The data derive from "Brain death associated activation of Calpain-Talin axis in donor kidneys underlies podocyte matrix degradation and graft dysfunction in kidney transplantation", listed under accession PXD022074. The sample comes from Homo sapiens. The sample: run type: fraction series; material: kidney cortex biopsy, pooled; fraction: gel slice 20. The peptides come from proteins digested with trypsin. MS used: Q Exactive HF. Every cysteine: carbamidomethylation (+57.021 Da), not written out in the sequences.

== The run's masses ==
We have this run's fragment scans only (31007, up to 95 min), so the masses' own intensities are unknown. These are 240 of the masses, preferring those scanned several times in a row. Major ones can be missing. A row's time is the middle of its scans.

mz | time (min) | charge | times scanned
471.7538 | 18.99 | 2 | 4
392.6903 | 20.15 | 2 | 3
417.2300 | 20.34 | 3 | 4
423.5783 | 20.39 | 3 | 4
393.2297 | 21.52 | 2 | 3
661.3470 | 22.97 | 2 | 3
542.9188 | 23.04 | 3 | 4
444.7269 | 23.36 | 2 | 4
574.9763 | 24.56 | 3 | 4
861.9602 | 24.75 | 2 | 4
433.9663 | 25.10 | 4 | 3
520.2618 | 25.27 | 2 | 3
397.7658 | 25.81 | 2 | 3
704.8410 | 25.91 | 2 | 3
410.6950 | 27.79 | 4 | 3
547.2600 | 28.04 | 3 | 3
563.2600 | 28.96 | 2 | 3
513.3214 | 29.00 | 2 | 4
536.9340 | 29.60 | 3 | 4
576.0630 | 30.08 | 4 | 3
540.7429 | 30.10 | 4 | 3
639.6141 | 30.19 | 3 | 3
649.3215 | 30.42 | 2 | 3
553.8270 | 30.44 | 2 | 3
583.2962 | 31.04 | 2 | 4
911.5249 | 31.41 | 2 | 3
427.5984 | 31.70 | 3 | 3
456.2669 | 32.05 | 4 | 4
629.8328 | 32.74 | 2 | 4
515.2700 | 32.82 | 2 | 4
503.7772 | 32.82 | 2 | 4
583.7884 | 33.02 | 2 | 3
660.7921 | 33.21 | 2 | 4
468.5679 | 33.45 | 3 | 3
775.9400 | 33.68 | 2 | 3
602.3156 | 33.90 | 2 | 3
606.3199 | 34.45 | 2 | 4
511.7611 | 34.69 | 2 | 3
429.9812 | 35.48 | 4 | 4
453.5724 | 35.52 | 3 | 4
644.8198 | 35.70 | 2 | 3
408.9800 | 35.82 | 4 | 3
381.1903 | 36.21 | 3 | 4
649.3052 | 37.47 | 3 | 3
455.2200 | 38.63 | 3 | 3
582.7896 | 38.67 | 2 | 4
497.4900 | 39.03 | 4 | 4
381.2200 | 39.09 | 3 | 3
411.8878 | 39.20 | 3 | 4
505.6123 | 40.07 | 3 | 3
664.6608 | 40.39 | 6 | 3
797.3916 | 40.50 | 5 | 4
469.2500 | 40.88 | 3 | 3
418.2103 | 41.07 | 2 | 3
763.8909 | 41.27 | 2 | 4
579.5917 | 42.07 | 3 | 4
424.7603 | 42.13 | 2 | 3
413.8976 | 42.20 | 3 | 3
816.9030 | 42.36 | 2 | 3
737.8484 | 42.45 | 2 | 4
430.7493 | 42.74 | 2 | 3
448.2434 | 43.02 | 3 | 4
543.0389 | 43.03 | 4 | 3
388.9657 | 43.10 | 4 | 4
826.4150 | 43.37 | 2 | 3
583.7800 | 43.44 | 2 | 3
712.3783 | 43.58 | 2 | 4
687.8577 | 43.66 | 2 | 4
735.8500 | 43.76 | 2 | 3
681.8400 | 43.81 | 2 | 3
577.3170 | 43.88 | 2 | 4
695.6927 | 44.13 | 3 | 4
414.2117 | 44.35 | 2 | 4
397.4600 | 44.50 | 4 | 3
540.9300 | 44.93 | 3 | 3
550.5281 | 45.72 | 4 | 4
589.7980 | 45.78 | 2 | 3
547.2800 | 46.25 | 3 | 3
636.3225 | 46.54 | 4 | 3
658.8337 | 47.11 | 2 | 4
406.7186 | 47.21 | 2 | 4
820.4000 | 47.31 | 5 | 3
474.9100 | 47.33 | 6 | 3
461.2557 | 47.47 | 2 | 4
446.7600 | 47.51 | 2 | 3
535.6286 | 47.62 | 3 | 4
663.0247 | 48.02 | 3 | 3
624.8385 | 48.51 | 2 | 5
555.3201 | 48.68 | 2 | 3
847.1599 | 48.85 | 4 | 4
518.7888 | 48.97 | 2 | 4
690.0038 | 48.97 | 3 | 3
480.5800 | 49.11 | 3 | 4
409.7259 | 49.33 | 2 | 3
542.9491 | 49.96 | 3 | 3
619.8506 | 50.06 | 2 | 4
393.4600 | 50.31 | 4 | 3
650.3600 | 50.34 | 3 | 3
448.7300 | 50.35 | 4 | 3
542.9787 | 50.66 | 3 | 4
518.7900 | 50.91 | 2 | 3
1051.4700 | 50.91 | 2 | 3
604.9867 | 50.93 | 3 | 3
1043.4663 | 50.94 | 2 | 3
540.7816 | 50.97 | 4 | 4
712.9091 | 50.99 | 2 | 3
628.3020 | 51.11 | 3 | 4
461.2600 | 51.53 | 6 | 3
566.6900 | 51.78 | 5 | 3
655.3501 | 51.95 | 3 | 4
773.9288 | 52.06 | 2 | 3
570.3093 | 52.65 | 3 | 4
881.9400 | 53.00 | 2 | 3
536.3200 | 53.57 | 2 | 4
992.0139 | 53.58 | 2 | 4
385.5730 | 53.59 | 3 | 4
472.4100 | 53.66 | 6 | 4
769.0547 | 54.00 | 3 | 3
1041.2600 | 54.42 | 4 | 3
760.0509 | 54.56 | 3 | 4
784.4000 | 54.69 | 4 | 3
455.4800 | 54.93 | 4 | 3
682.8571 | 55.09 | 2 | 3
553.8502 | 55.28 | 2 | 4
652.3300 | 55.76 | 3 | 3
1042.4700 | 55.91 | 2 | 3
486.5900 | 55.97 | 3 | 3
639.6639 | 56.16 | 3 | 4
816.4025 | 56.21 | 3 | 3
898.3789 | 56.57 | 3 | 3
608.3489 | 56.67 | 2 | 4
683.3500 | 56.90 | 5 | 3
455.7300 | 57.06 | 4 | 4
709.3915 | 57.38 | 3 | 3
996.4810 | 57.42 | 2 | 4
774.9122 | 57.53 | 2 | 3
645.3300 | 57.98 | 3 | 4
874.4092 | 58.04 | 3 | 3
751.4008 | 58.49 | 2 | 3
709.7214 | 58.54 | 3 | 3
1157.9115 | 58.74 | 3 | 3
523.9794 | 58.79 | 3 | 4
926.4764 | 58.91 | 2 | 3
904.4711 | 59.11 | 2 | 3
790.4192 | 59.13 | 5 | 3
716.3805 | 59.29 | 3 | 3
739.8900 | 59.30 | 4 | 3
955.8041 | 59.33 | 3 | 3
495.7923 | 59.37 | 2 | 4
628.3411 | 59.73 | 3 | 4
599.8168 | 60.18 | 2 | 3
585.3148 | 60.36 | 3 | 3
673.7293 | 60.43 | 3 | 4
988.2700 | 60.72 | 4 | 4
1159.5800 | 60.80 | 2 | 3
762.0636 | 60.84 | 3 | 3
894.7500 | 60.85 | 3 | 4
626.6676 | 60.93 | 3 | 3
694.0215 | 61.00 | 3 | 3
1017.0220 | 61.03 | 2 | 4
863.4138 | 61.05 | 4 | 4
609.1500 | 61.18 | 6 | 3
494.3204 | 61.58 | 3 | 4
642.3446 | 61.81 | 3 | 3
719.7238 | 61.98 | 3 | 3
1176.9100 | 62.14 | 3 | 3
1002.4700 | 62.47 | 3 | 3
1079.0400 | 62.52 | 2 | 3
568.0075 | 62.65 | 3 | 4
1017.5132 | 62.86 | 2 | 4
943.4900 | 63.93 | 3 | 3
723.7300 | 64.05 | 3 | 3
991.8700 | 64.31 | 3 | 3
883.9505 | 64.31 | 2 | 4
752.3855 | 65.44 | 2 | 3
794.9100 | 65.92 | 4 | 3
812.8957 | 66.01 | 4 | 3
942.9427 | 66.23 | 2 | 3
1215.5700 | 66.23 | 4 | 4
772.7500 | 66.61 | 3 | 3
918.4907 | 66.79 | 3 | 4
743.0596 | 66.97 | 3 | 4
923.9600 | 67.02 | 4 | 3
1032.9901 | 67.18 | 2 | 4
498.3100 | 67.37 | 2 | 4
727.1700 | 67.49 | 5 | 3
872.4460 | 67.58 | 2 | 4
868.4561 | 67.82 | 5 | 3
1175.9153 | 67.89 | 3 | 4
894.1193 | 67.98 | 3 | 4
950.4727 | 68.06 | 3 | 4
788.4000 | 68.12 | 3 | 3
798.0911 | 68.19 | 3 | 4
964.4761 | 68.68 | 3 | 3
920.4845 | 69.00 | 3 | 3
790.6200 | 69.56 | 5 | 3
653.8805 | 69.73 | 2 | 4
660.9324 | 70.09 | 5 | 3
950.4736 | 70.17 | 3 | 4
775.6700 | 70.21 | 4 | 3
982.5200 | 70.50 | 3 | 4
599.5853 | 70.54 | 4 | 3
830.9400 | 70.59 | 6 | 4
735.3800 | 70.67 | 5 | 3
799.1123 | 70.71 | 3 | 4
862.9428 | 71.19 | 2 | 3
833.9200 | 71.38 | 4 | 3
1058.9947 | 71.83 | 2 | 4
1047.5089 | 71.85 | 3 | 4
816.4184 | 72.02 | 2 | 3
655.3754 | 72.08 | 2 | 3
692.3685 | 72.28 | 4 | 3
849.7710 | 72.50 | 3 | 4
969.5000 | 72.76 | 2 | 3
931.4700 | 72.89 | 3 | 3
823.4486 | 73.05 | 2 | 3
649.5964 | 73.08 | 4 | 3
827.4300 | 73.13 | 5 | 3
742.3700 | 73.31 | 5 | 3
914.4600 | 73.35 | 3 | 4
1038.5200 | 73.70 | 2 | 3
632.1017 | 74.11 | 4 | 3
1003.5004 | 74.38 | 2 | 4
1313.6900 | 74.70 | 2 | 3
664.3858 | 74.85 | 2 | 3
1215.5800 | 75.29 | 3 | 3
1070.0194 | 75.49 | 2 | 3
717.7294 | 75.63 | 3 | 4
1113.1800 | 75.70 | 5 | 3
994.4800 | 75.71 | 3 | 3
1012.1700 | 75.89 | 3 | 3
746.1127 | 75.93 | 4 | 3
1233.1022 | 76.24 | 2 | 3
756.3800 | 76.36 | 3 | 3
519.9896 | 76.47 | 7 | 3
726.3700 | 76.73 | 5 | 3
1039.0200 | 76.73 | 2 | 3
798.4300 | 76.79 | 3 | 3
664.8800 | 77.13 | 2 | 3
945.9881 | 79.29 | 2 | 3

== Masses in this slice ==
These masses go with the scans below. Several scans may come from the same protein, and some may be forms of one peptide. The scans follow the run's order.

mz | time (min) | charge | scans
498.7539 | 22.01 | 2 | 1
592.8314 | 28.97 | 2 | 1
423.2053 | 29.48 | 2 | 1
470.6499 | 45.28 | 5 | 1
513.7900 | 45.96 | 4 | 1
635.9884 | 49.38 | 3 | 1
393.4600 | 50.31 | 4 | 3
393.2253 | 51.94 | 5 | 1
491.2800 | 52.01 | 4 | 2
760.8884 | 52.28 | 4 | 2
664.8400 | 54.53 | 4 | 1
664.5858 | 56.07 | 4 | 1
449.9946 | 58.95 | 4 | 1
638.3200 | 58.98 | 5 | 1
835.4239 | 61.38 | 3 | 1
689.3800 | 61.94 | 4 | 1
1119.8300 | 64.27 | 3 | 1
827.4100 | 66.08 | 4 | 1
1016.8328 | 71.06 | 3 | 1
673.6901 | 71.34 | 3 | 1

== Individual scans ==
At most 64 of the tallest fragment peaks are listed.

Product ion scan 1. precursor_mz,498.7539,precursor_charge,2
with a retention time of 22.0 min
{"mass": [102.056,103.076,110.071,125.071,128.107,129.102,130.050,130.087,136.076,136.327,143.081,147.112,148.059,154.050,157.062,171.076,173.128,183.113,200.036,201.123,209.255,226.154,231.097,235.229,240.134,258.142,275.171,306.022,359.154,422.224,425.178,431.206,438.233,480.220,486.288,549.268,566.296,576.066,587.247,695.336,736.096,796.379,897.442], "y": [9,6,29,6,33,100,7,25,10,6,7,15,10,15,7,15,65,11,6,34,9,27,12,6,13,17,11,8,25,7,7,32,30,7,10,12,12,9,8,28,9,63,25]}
Top candidate: VTTEQYQK
Confidence: confident, 99%
Explained peaks:
102.06	imm E
129.10	y1-H2O
130.09	y1-NH3
136.08	imm Y
147.11	y1
173.13	a2
183.11	b2-H2O
201.12	b2
231.10	internal TE
258.14	y2-NH3
275.17	y2
359.15	internal TEQ
431.21	b4
438.23	y3
549.27	y4-NH3
566.30	y4
695.34	y5
796.38	y6
897.44	y7

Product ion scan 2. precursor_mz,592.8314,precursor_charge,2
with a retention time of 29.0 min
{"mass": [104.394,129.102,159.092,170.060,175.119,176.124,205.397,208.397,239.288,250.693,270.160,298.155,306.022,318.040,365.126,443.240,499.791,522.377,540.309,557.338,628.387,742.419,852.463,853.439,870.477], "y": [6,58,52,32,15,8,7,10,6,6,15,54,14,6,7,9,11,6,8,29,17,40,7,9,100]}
Top candidate: WKQNAPTLAR
Confidence: confident, 99%
Explained peaks:
159.09	imm W
175.12	y1
298.16	b2-NH3
443.24	b3
499.79	y9^2
540.31	y5-NH3
557.34	y5
742.42	y7
852.46	y8-H2O
870.48	y8

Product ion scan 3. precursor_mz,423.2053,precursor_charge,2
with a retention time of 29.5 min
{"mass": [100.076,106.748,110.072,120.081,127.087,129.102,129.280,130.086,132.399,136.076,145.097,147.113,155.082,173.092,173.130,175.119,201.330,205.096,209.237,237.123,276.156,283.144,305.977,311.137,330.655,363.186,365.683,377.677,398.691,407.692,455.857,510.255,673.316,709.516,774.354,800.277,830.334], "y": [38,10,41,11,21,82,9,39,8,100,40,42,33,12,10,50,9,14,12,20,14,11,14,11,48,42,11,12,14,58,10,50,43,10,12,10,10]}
Top candidate: ATYFSEK
Confidence: confident, 99%
Explained peaks:
120.08	imm F
129.10	y1-H2O
130.09	y1-NH3
136.08	imm Y
145.10	a2
147.11	y1
155.08	b2-H2O
173.09	b2
276.16	y2
283.14	internal YF-CO
311.14	internal YF
363.19	y3
510.26	y4
673.32	y5

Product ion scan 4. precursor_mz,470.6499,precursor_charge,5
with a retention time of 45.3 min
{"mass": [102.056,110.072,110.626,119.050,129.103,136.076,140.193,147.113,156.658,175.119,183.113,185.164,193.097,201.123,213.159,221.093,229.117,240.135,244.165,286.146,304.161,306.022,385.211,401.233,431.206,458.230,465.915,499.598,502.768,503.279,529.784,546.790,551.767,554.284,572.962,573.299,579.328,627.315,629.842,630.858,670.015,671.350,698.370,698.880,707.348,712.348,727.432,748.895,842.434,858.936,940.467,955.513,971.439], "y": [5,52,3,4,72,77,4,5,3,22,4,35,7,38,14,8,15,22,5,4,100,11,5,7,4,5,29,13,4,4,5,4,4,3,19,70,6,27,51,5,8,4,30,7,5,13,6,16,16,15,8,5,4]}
Top candidate: IVEKYGYTHLSAGELLRDER
Confidence: confident, 99%
Explained peaks:
102.06	imm E
110.07	imm H
136.08	imm Y
175.12	y1
183.11	internal LS-H2O
185.16	a2
193.10	internal YG-CO
201.12	internal LS
213.16	b2
221.09	internal YG
229.12	internal VE
304.16	y2
401.23	y6^2
465.92	y12^3
499.60	y13^3
529.78	y9^2
572.96	y15^3
573.30	y10^2
627.32	y16^3
629.84	y11^2
670.02	y17^3
671.35	y5-NH3
698.37	y12^2
748.90	y13^2
858.94	y15^2
940.47	y16^2

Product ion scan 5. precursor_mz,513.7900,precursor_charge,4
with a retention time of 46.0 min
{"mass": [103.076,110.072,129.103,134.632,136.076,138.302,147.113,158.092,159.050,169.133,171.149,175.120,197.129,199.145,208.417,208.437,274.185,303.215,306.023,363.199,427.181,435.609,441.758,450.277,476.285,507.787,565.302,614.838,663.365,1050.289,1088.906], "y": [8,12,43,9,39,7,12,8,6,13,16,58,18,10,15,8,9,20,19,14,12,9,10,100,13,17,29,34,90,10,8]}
Top candidate: VVGMVGALPVDDPTLREKR
Confidence: probable, 90%
Explained peaks:
158.09	y1-NH3
169.13	internal PV-CO
171.15	a2
175.12	y1
197.13	internal PV
199.15	b2
303.22	y2
441.76	y7-NH3^2
450.28	y7^2
507.79	y8^2
565.30	y9^2
614.84	y10^2
663.37	y11^2

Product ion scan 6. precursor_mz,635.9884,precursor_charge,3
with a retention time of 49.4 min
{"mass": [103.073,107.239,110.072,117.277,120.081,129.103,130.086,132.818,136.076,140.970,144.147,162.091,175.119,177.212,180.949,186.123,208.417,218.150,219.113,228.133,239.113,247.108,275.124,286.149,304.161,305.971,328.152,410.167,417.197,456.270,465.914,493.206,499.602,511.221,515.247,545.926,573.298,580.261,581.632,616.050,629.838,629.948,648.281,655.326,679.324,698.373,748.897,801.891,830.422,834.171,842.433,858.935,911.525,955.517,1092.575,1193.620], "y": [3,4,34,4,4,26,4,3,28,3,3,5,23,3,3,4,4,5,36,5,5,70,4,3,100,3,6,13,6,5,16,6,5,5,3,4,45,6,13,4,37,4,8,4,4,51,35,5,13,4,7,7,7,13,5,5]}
Relative to scan 4, this peptide measures about 443.27 Da lighter. Recurring here: scan 4's y1, y2, y10^2, y11^2, y12^2, y13^2 and y15^2.
Top candidate: [Delta:H(2)C(2)]-YGYTHLSAGELLRDER
Confidence: probable, 90%
Explained peaks:
110.07	imm H
136.08	imm Y
162.09	a1
175.12	y1
219.11	a2
239.11	internal TH
247.11	b2
286.15	y2-H2O
304.16	y2
410.17	b3
493.21	b4-H2O
511.22	b4
573.30	y10^2
629.84	y11^2
648.28	b5
698.37	y12^2
748.90	y13^2
801.89	b14^2
830.42	y14^2
858.94	y15^2

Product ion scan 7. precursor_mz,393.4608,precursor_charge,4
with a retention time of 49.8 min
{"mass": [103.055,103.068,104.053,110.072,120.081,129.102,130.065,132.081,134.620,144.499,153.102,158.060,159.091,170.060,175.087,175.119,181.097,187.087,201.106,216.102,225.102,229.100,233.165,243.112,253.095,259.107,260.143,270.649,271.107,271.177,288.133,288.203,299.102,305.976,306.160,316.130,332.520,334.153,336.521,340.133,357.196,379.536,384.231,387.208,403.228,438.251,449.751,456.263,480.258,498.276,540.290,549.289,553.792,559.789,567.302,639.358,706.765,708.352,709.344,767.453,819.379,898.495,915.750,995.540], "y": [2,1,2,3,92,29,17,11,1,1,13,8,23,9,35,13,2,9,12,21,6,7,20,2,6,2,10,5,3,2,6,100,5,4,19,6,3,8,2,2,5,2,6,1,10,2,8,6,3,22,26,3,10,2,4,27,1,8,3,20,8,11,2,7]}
Top candidate: LFWEPMKVHDIR
Confidence: confident, 99%
Explained peaks:
104.05	imm M
110.07	imm H
120.08	imm F
159.09	imm W
175.12	y1
201.11	internal PM-CO
229.10	internal PM
233.17	a2
253.10	internal HD
260.14	internal MK
270.65	y4^2
271.18	y2-NH3
288.13	internal WE-CO
288.20	y2
306.16	internal FW-CO
316.13	internal WE
332.52	y8^3
334.15	internal FW
357.20	internal PMK
384.23	y6^2
403.23	y3
449.75	y7^2
456.26	internal PMKV
480.26	internal KVHD
498.28	y8^2
540.29	y4
553.79	y9-H2O^2
639.36	y5
708.35	internal PMKVHD
767.45	y6
898.50	y7
995.54	y8

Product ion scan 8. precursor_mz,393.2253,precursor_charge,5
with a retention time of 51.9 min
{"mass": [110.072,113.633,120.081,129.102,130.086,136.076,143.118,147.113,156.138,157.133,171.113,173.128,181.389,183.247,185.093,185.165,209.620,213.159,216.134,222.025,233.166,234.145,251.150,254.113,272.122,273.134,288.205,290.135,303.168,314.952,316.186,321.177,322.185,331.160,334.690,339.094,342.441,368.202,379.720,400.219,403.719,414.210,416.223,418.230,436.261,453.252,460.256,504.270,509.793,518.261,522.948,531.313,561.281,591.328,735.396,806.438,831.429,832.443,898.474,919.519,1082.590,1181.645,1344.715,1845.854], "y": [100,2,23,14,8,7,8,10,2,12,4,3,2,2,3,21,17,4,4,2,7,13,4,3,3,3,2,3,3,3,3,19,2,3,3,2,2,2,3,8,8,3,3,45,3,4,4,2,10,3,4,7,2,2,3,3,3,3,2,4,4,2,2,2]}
Top candidate: LVALHTVHFIYHLPSSK
Confidence: confident, 99%
Explained peaks:
110.07	imm H
120.08	imm F
129.10	y1-H2O
130.09	y1-NH3
136.08	imm Y
143.12	internal VA-CO
147.11	y1
171.11	internal VA
185.09	internal PS
185.17	a2
209.62	y4^2
213.16	b2
216.13	y2-H2O
234.15	y2
251.15	internal LH
254.11	internal PSS-H2O
272.12	internal PSS
303.17	y3-H2O
321.18	y3
322.19	internal ALH
334.69	y6^2
400.22	y4-H2O
416.22	y7^2
418.23	y4
436.26	b8^2
509.79	b9^2
531.31	y5
561.28	internal HFIY
831.43	y7

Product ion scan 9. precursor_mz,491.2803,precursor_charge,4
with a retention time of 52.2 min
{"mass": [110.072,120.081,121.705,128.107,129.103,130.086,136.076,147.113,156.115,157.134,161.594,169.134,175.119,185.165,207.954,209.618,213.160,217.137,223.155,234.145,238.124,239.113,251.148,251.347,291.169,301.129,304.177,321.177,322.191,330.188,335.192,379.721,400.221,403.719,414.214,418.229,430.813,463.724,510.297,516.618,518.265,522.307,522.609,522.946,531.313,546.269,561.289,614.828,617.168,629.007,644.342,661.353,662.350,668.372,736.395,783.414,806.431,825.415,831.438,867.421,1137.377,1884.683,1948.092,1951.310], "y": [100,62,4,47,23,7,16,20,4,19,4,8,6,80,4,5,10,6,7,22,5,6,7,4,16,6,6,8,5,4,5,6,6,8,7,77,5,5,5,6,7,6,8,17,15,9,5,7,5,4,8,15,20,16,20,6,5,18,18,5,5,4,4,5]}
The same neutral mass as scan 8, in a different charge state and at about the same time. The peaks in common include that scan's b2, y1, y2, y3, y4, y4^2, y5 and y7.
Top candidate: LVALHTVHFIYHLPSSK
Confidence: confident, 99%
Explained peaks:
110.07	imm H
120.08	imm F
129.10	y1-H2O
130.09	y1-NH3
136.08	imm Y
147.11	y1
185.17	a2
209.62	y4^2
213.16	b2
223.16	internal LH-CO
234.15	y2
239.11	internal HT
251.15	internal LH
301.13	internal YH
321.18	y3
400.22	y4-H2O
414.21	internal IYH
418.23	y4
522.61	y13^3
531.31	y5
614.83	y10^2
668.37	y6
783.41	y13^2
831.44	y7

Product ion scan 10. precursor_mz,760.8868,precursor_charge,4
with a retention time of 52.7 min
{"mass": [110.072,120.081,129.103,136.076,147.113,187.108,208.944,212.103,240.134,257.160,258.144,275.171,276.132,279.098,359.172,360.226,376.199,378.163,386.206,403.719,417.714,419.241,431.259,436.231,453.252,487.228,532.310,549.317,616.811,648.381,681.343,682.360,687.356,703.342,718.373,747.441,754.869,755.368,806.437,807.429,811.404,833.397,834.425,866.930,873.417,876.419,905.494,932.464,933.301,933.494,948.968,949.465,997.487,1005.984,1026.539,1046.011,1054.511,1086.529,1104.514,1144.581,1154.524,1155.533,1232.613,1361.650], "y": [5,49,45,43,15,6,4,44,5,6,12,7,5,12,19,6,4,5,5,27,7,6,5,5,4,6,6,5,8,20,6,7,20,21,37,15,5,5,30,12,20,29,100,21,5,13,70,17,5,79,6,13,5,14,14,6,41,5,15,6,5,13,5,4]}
Top candidate: YVRPGGGFVPNFQLFEKGDVN[Deamidated]GEKEQK
Confidence: confident, 99%
Explained peaks:
120.08	imm F
129.10	y1-H2O
136.08	imm Y
147.11	y1
212.10	internal PN
257.16	y2-H2O
258.14	y2-NH3
275.17	y2
276.13	internal FQ
359.17	internal PNF
386.21	y3-H2O
417.71	b8^2
419.24	b3
487.23	internal PNFQ
532.31	y4
616.81	y11^2
681.34	y12^2
687.36	b7
703.34	y18^3
718.37	y6
754.87	y13^2
755.37	y13^2 isotope
811.40	y14^2
833.40	y7
834.43	b8
866.93	y15-NH3^2
905.49	a9
932.46	y8
933.49	b9
948.97	y16^2
949.47	y16^2 isotope
997.49	y17-NH3^2
1005.98	y17^2
1046.01	b19-H2O^2
1054.51	y18^2
1104.51	y10
1144.58	b11
1232.61	y11
1361.65	y12

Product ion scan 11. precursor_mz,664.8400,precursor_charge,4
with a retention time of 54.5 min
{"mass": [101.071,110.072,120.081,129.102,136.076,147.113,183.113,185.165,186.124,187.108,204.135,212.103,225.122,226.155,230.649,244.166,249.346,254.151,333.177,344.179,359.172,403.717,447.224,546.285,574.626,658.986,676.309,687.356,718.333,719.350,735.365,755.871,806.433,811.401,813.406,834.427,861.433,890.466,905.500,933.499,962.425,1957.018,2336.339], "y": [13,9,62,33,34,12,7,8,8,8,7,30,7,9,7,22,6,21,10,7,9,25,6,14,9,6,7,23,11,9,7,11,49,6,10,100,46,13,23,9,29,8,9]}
Top candidate: YVRPGGGFVPNFQLFEKGDVNGEK at M+2
Confidence: probable, 85%
Explained peaks:
101.07	imm Q
120.08	imm F
129.10	y1-H2O
136.08	imm Y
147.11	y1
186.12	internal KG
212.10	internal PN
333.18	y3
344.18	b7^2
359.17	internal PNF
447.22	y4
546.29	y5
574.63	y15^3
687.36	b7
718.33	y7
755.87	y13^2
806.43	a8
834.43	b8
861.43	y15^2
905.50	a9
933.50	b9

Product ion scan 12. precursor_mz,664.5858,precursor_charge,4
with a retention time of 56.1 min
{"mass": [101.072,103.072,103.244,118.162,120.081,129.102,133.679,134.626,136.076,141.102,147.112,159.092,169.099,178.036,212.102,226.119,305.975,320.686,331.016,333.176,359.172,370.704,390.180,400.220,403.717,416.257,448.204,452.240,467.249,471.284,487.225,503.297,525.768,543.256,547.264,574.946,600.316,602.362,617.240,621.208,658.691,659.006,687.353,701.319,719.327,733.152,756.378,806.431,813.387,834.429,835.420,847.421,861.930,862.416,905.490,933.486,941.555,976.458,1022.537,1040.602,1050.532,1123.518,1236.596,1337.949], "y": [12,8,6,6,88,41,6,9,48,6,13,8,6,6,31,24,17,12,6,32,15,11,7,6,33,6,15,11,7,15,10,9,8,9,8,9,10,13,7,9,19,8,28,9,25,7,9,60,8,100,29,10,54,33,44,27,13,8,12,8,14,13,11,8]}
Relative to scan 10, the neutral mass is about 385.20 Da lighter. Recurring here: that scan's b7, b8, b9 and y1. Moved by the same mass: scan 10's y6 to 333.18 (y3 here), y7 to 448.20 (y4 here), y8 to 547.26 (y5 here), y10 to 719.33 (y7 here), y11 to 847.42 (y8 here).
Top candidate: YVRPGGGFVPNFQLFEKGDVN[Deamidated]GEK
Confidence: confident, 99%
Explained peaks:
101.07	imm Q
120.08	imm F
129.10	y1-H2O
136.08	imm Y
147.11	y1
212.10	internal PN
333.18	y3
359.17	internal PNF
400.22	internal KGDV
448.20	y4
467.25	b9^2
487.23	internal PNFQ
547.26	y5
574.95	y15^3
600.32	internal PNFQL
687.35	b7
701.32	y7-H2O
719.33	y7
756.38	y13^2
806.43	a8
813.39	y14^2
834.43	b8
847.42	y8
861.93	y15^2
905.49	a9
933.49	b9
976.46	y9
1123.52	y10
1236.60	y11

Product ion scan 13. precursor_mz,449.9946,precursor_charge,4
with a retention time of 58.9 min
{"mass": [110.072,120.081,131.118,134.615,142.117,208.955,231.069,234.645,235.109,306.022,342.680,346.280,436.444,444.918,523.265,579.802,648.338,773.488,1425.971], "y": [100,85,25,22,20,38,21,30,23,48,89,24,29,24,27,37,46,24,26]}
Top candidate: LQLFHLFVDSEHRR
Confidence: probable, 90%
Explained peaks:
110.07	imm H
120.08	imm F
234.65	y3^2
342.68	y5^2
523.27	y8^2
579.80	y9^2
648.34	y10^2

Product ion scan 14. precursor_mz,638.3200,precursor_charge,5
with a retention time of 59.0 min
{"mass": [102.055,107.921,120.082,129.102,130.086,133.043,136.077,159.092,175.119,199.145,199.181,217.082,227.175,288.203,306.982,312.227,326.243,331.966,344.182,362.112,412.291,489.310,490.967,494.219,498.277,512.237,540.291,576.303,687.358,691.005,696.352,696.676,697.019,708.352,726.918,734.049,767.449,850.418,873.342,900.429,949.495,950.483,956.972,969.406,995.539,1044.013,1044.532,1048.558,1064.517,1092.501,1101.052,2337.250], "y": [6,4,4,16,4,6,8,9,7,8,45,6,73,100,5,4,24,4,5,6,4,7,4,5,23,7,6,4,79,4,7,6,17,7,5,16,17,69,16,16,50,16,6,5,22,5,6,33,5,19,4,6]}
Top candidate: NSCPPTSELLGTSDRLFWEPMKVHDIR at M+2
Confidence: probable, 90%
Explained peaks:
102.06	imm E
120.08	imm F
133.04	imm C(cam)
159.09	imm W
175.12	y1
288.20	y2
362.11	b3
498.28	y8^2
512.24	internal PPTSE
540.29	y4
576.30	y13^3
696.35	y17^3
708.35	internal PMKVHD
734.05	y18^3
767.45	y6
873.34	b8
969.41	b9-NH3
995.54	y8
1044.01	y17^2

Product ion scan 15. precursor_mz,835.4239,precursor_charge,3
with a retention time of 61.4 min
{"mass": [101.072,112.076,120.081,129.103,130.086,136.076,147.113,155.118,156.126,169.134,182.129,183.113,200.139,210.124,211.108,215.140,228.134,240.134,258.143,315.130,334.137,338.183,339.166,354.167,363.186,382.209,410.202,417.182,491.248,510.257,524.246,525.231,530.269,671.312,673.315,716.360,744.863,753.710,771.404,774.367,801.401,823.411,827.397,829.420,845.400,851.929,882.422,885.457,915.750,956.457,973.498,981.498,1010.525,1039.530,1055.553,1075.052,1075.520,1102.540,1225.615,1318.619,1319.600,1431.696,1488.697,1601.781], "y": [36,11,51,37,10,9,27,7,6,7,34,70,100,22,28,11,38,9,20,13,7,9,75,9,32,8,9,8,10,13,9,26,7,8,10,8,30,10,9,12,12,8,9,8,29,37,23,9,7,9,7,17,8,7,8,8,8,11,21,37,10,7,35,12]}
Relative to scan 3, the neutral mass is about 1658.85 Da heavier. Recurring here: that scan's y1, y3, y4 and y5.
Top candidate: QVQADFITLGLSEEKATYFSEK
Confidence: confident, 99%
Explained peaks:
101.07	a1
120.08	imm F
129.10	y1-H2O
130.09	y1-NH3
136.08	imm Y
147.11	y1
200.14	a2
210.12	b2-H2O
211.11	b2-NH3
215.14	internal IT
228.13	b2
258.14	y2-H2O
315.13	internal QAD
334.14	internal ADF
338.18	b3-H2O
339.17	b3-NH3
363.19	y3
410.20	b4-NH3
510.26	y4
524.25	b5-H2O
525.23	b5-NH3
671.31	b6-H2O
673.32	y5
716.36	y12^2
744.86	y13^2
774.37	y6
801.40	y14^2
827.40	y7-H2O
829.42	precursor-H2O^3
845.40	y7
851.93	y15^2
885.46	b8-H2O
956.46	y8-NH3
973.50	y8
1039.53	y18^2
1055.55	b10-H2O
1075.05	y19^2
1102.54	y9
1318.62	y11
1431.70	y12
1488.70	y13
1601.78	y14

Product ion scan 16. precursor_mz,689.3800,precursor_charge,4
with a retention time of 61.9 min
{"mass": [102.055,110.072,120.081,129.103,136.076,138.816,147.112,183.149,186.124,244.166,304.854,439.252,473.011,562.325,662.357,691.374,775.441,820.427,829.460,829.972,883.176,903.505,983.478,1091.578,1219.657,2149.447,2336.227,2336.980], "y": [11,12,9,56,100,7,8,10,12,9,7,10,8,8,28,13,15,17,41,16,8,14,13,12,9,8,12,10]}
Top candidate: RIQTYLQSTKPIIDLYEEMGKVK at M+1
Confidence: probable, 90%
Explained peaks:
102.06	imm E
129.10	y1-H2O
136.08	imm Y
147.11	y1
186.12	internal GK
439.25	internal PIID
562.33	y5
662.36	b5
691.37	y6
775.44	b6
820.43	y7
829.46	b14^2
903.51	b7
983.48	y8
1091.58	b9
1219.66	b10

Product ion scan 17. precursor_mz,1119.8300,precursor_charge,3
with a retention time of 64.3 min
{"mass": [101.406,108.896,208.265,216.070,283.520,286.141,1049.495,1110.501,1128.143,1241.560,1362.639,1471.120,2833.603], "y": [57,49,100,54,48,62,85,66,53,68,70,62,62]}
Top candidate: LDGMGCLEFDEERAQQ[Deamidated]EDALAQQAFEEAR
Confidence: unlikely, 25%
Close rivals: LDGMGCLEFDEERAQ[Deamidated]QEDALAQQAFEEAR (unlikely, 25%)
The peaks do not settle the modification site.
Explained peaks (best match):
286.14	b3
1049.50	y9
1110.50	y19^2
1241.56	y21^2
1362.64	y23^2
1471.12	y25^2

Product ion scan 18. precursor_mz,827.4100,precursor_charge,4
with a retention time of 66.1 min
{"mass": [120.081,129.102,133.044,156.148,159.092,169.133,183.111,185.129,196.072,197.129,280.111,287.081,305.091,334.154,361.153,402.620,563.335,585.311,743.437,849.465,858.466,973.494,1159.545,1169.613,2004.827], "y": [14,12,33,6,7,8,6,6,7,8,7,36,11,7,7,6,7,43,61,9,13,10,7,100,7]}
Top candidate: GSCFWVAESEEKVVGMVGALPVDDPTLREK at M+1
Confidence: possible, 60%
Explained peaks:
120.08	imm F
129.10	y1-H2O
133.04	imm C(cam)
159.09	imm W
169.13	internal PV-CO
185.13	internal AL
197.13	internal PV
287.08	b3-H2O
305.09	b3
334.15	internal FW
585.31	y10^2
743.44	y6
858.47	y7
973.49	y8
1169.61	y10

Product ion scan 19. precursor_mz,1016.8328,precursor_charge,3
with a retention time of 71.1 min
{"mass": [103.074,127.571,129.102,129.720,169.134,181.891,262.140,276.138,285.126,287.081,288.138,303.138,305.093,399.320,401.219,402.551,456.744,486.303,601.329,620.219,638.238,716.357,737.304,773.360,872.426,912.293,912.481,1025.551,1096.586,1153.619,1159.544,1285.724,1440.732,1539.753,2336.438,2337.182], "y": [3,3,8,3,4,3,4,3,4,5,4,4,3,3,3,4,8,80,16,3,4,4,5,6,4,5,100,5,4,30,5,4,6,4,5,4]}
Top candidate: GSCFWVAESEEKVVGMVGALPVDDPTLR
Confidence: probable, 90%
Explained peaks:
287.08	b3-H2O
288.14	internal VGM
305.09	b3
456.74	y8^2
486.30	y4
601.33	y5
620.22	b5-H2O
638.24	b5
716.36	y6
737.30	b6
912.48	y8
1025.55	y9
1096.59	y10
1153.62	y11
1440.73	y14

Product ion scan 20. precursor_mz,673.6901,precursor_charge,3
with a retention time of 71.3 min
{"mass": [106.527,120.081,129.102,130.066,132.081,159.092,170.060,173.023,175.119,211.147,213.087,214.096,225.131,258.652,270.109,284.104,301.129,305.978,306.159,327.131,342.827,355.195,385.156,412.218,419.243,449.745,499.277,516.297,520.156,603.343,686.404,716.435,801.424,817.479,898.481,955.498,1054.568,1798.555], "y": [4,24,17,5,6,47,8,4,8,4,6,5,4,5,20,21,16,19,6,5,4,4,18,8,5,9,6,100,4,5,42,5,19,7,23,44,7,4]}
Top candidate: WNFEKFLVGPDGIPIMR
Confidence: confident, 99%
Explained peaks:
120.08	imm F
159.09	imm W
175.12	y1
213.09	internal PD
258.65	y4^2
270.11	internal GPD
284.10	b2-NH3
301.13	b2
306.16	y2
327.13	internal GPDG
419.24	y3
449.75	y8^2
516.30	y4
686.40	y6
801.42	y7
898.48	y8
955.50	y9
1054.57	y10

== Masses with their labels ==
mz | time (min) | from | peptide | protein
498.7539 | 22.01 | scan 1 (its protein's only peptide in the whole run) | VTTEQYQK | CHCHD3 (rests on one peptide)
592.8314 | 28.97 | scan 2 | WKQNAPTLAR | COMMD7
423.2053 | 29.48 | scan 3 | ATYFSEK | COMMD7
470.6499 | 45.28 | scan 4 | IVEKYGYTHLSAGELLRDER | CMPK1
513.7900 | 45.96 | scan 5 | VVGMVGALPVDDPTLREKR | NAT8
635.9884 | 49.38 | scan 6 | [Delta:H(2)C(2)]-YGYTHLSAGELLRDER | CMPK1
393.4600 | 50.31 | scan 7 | LFWEPMKVHDIR | GPX3 (or a close relative)
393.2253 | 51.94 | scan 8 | LVALHTVHFIYHLPSSK | NAT8
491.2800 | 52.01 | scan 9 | LVALHTVHFIYHLPSSK | NAT8
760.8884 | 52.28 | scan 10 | YVRPGGGFVPNFQLFEKGDVN[Deamidated]GEKEQK | GPX3
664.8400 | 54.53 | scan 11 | YVRPGGGFVPNFQLFEKGDVNGEK at M+2 | GPX3
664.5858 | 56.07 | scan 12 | YVRPGGGFVPNFQLFEKGDVN[Deamidated]GEK | GPX3
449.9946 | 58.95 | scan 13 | LQLFHLFVDSEHRR | NAT8
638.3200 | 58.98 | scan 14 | NSCPPTSELLGTSDRLFWEPMKVHDIR at M+2 | GPX3
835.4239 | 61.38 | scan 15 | QVQADFITLGLSEEKATYFSEK | COMMD7
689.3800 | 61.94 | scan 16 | RIQTYLQSTKPIIDLYEEMGKVK at M+1 | CMPK1
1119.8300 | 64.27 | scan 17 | LDGMGCLEFDEERAQQ[Deamidated]EDALAQQAFEEAR (only a guess) | CBFB, if the peptide is right
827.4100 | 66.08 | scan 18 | GSCFWVAESEEKVVGMVGALPVDDPTLREK at M+1 (uncertain) | NAT8, if the peptide is right
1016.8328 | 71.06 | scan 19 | GSCFWVAESEEKVVGMVGALPVDDPTLR | NAT8
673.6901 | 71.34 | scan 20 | WNFEKFLVGPDGIPIMR | GPX3

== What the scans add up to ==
- Scans 2, 3 and 15: 3 peptides of COMM domain-containing protein 7 (COMMD7, Q86VX2). These scans cover residues 91-122 of its 200 residues.
- Scans 4, 6 and 16: 3 peptides of UMP-CMP kinase (CMPK1, P30085). These scans cover residues 23-42 and 151-173 of its 196 residues.
- Scans 5, 8, 9, 13 and 19: 4 peptides of N-acetyltransferase 8 (NAT8, Q9UHE5). These scans cover residues 106-150 and 207-223 of its 227 residues. Scan 18 may belong here too.
- Scans 7, 10, 11, 12, 14 and 20: 5 peptides of Glutathione peroxidase 3 (GPX3, P22352). These scans cover residues 121-147 and 154-197 of its 226 residues. 1 of the peptides could also come from a close relative.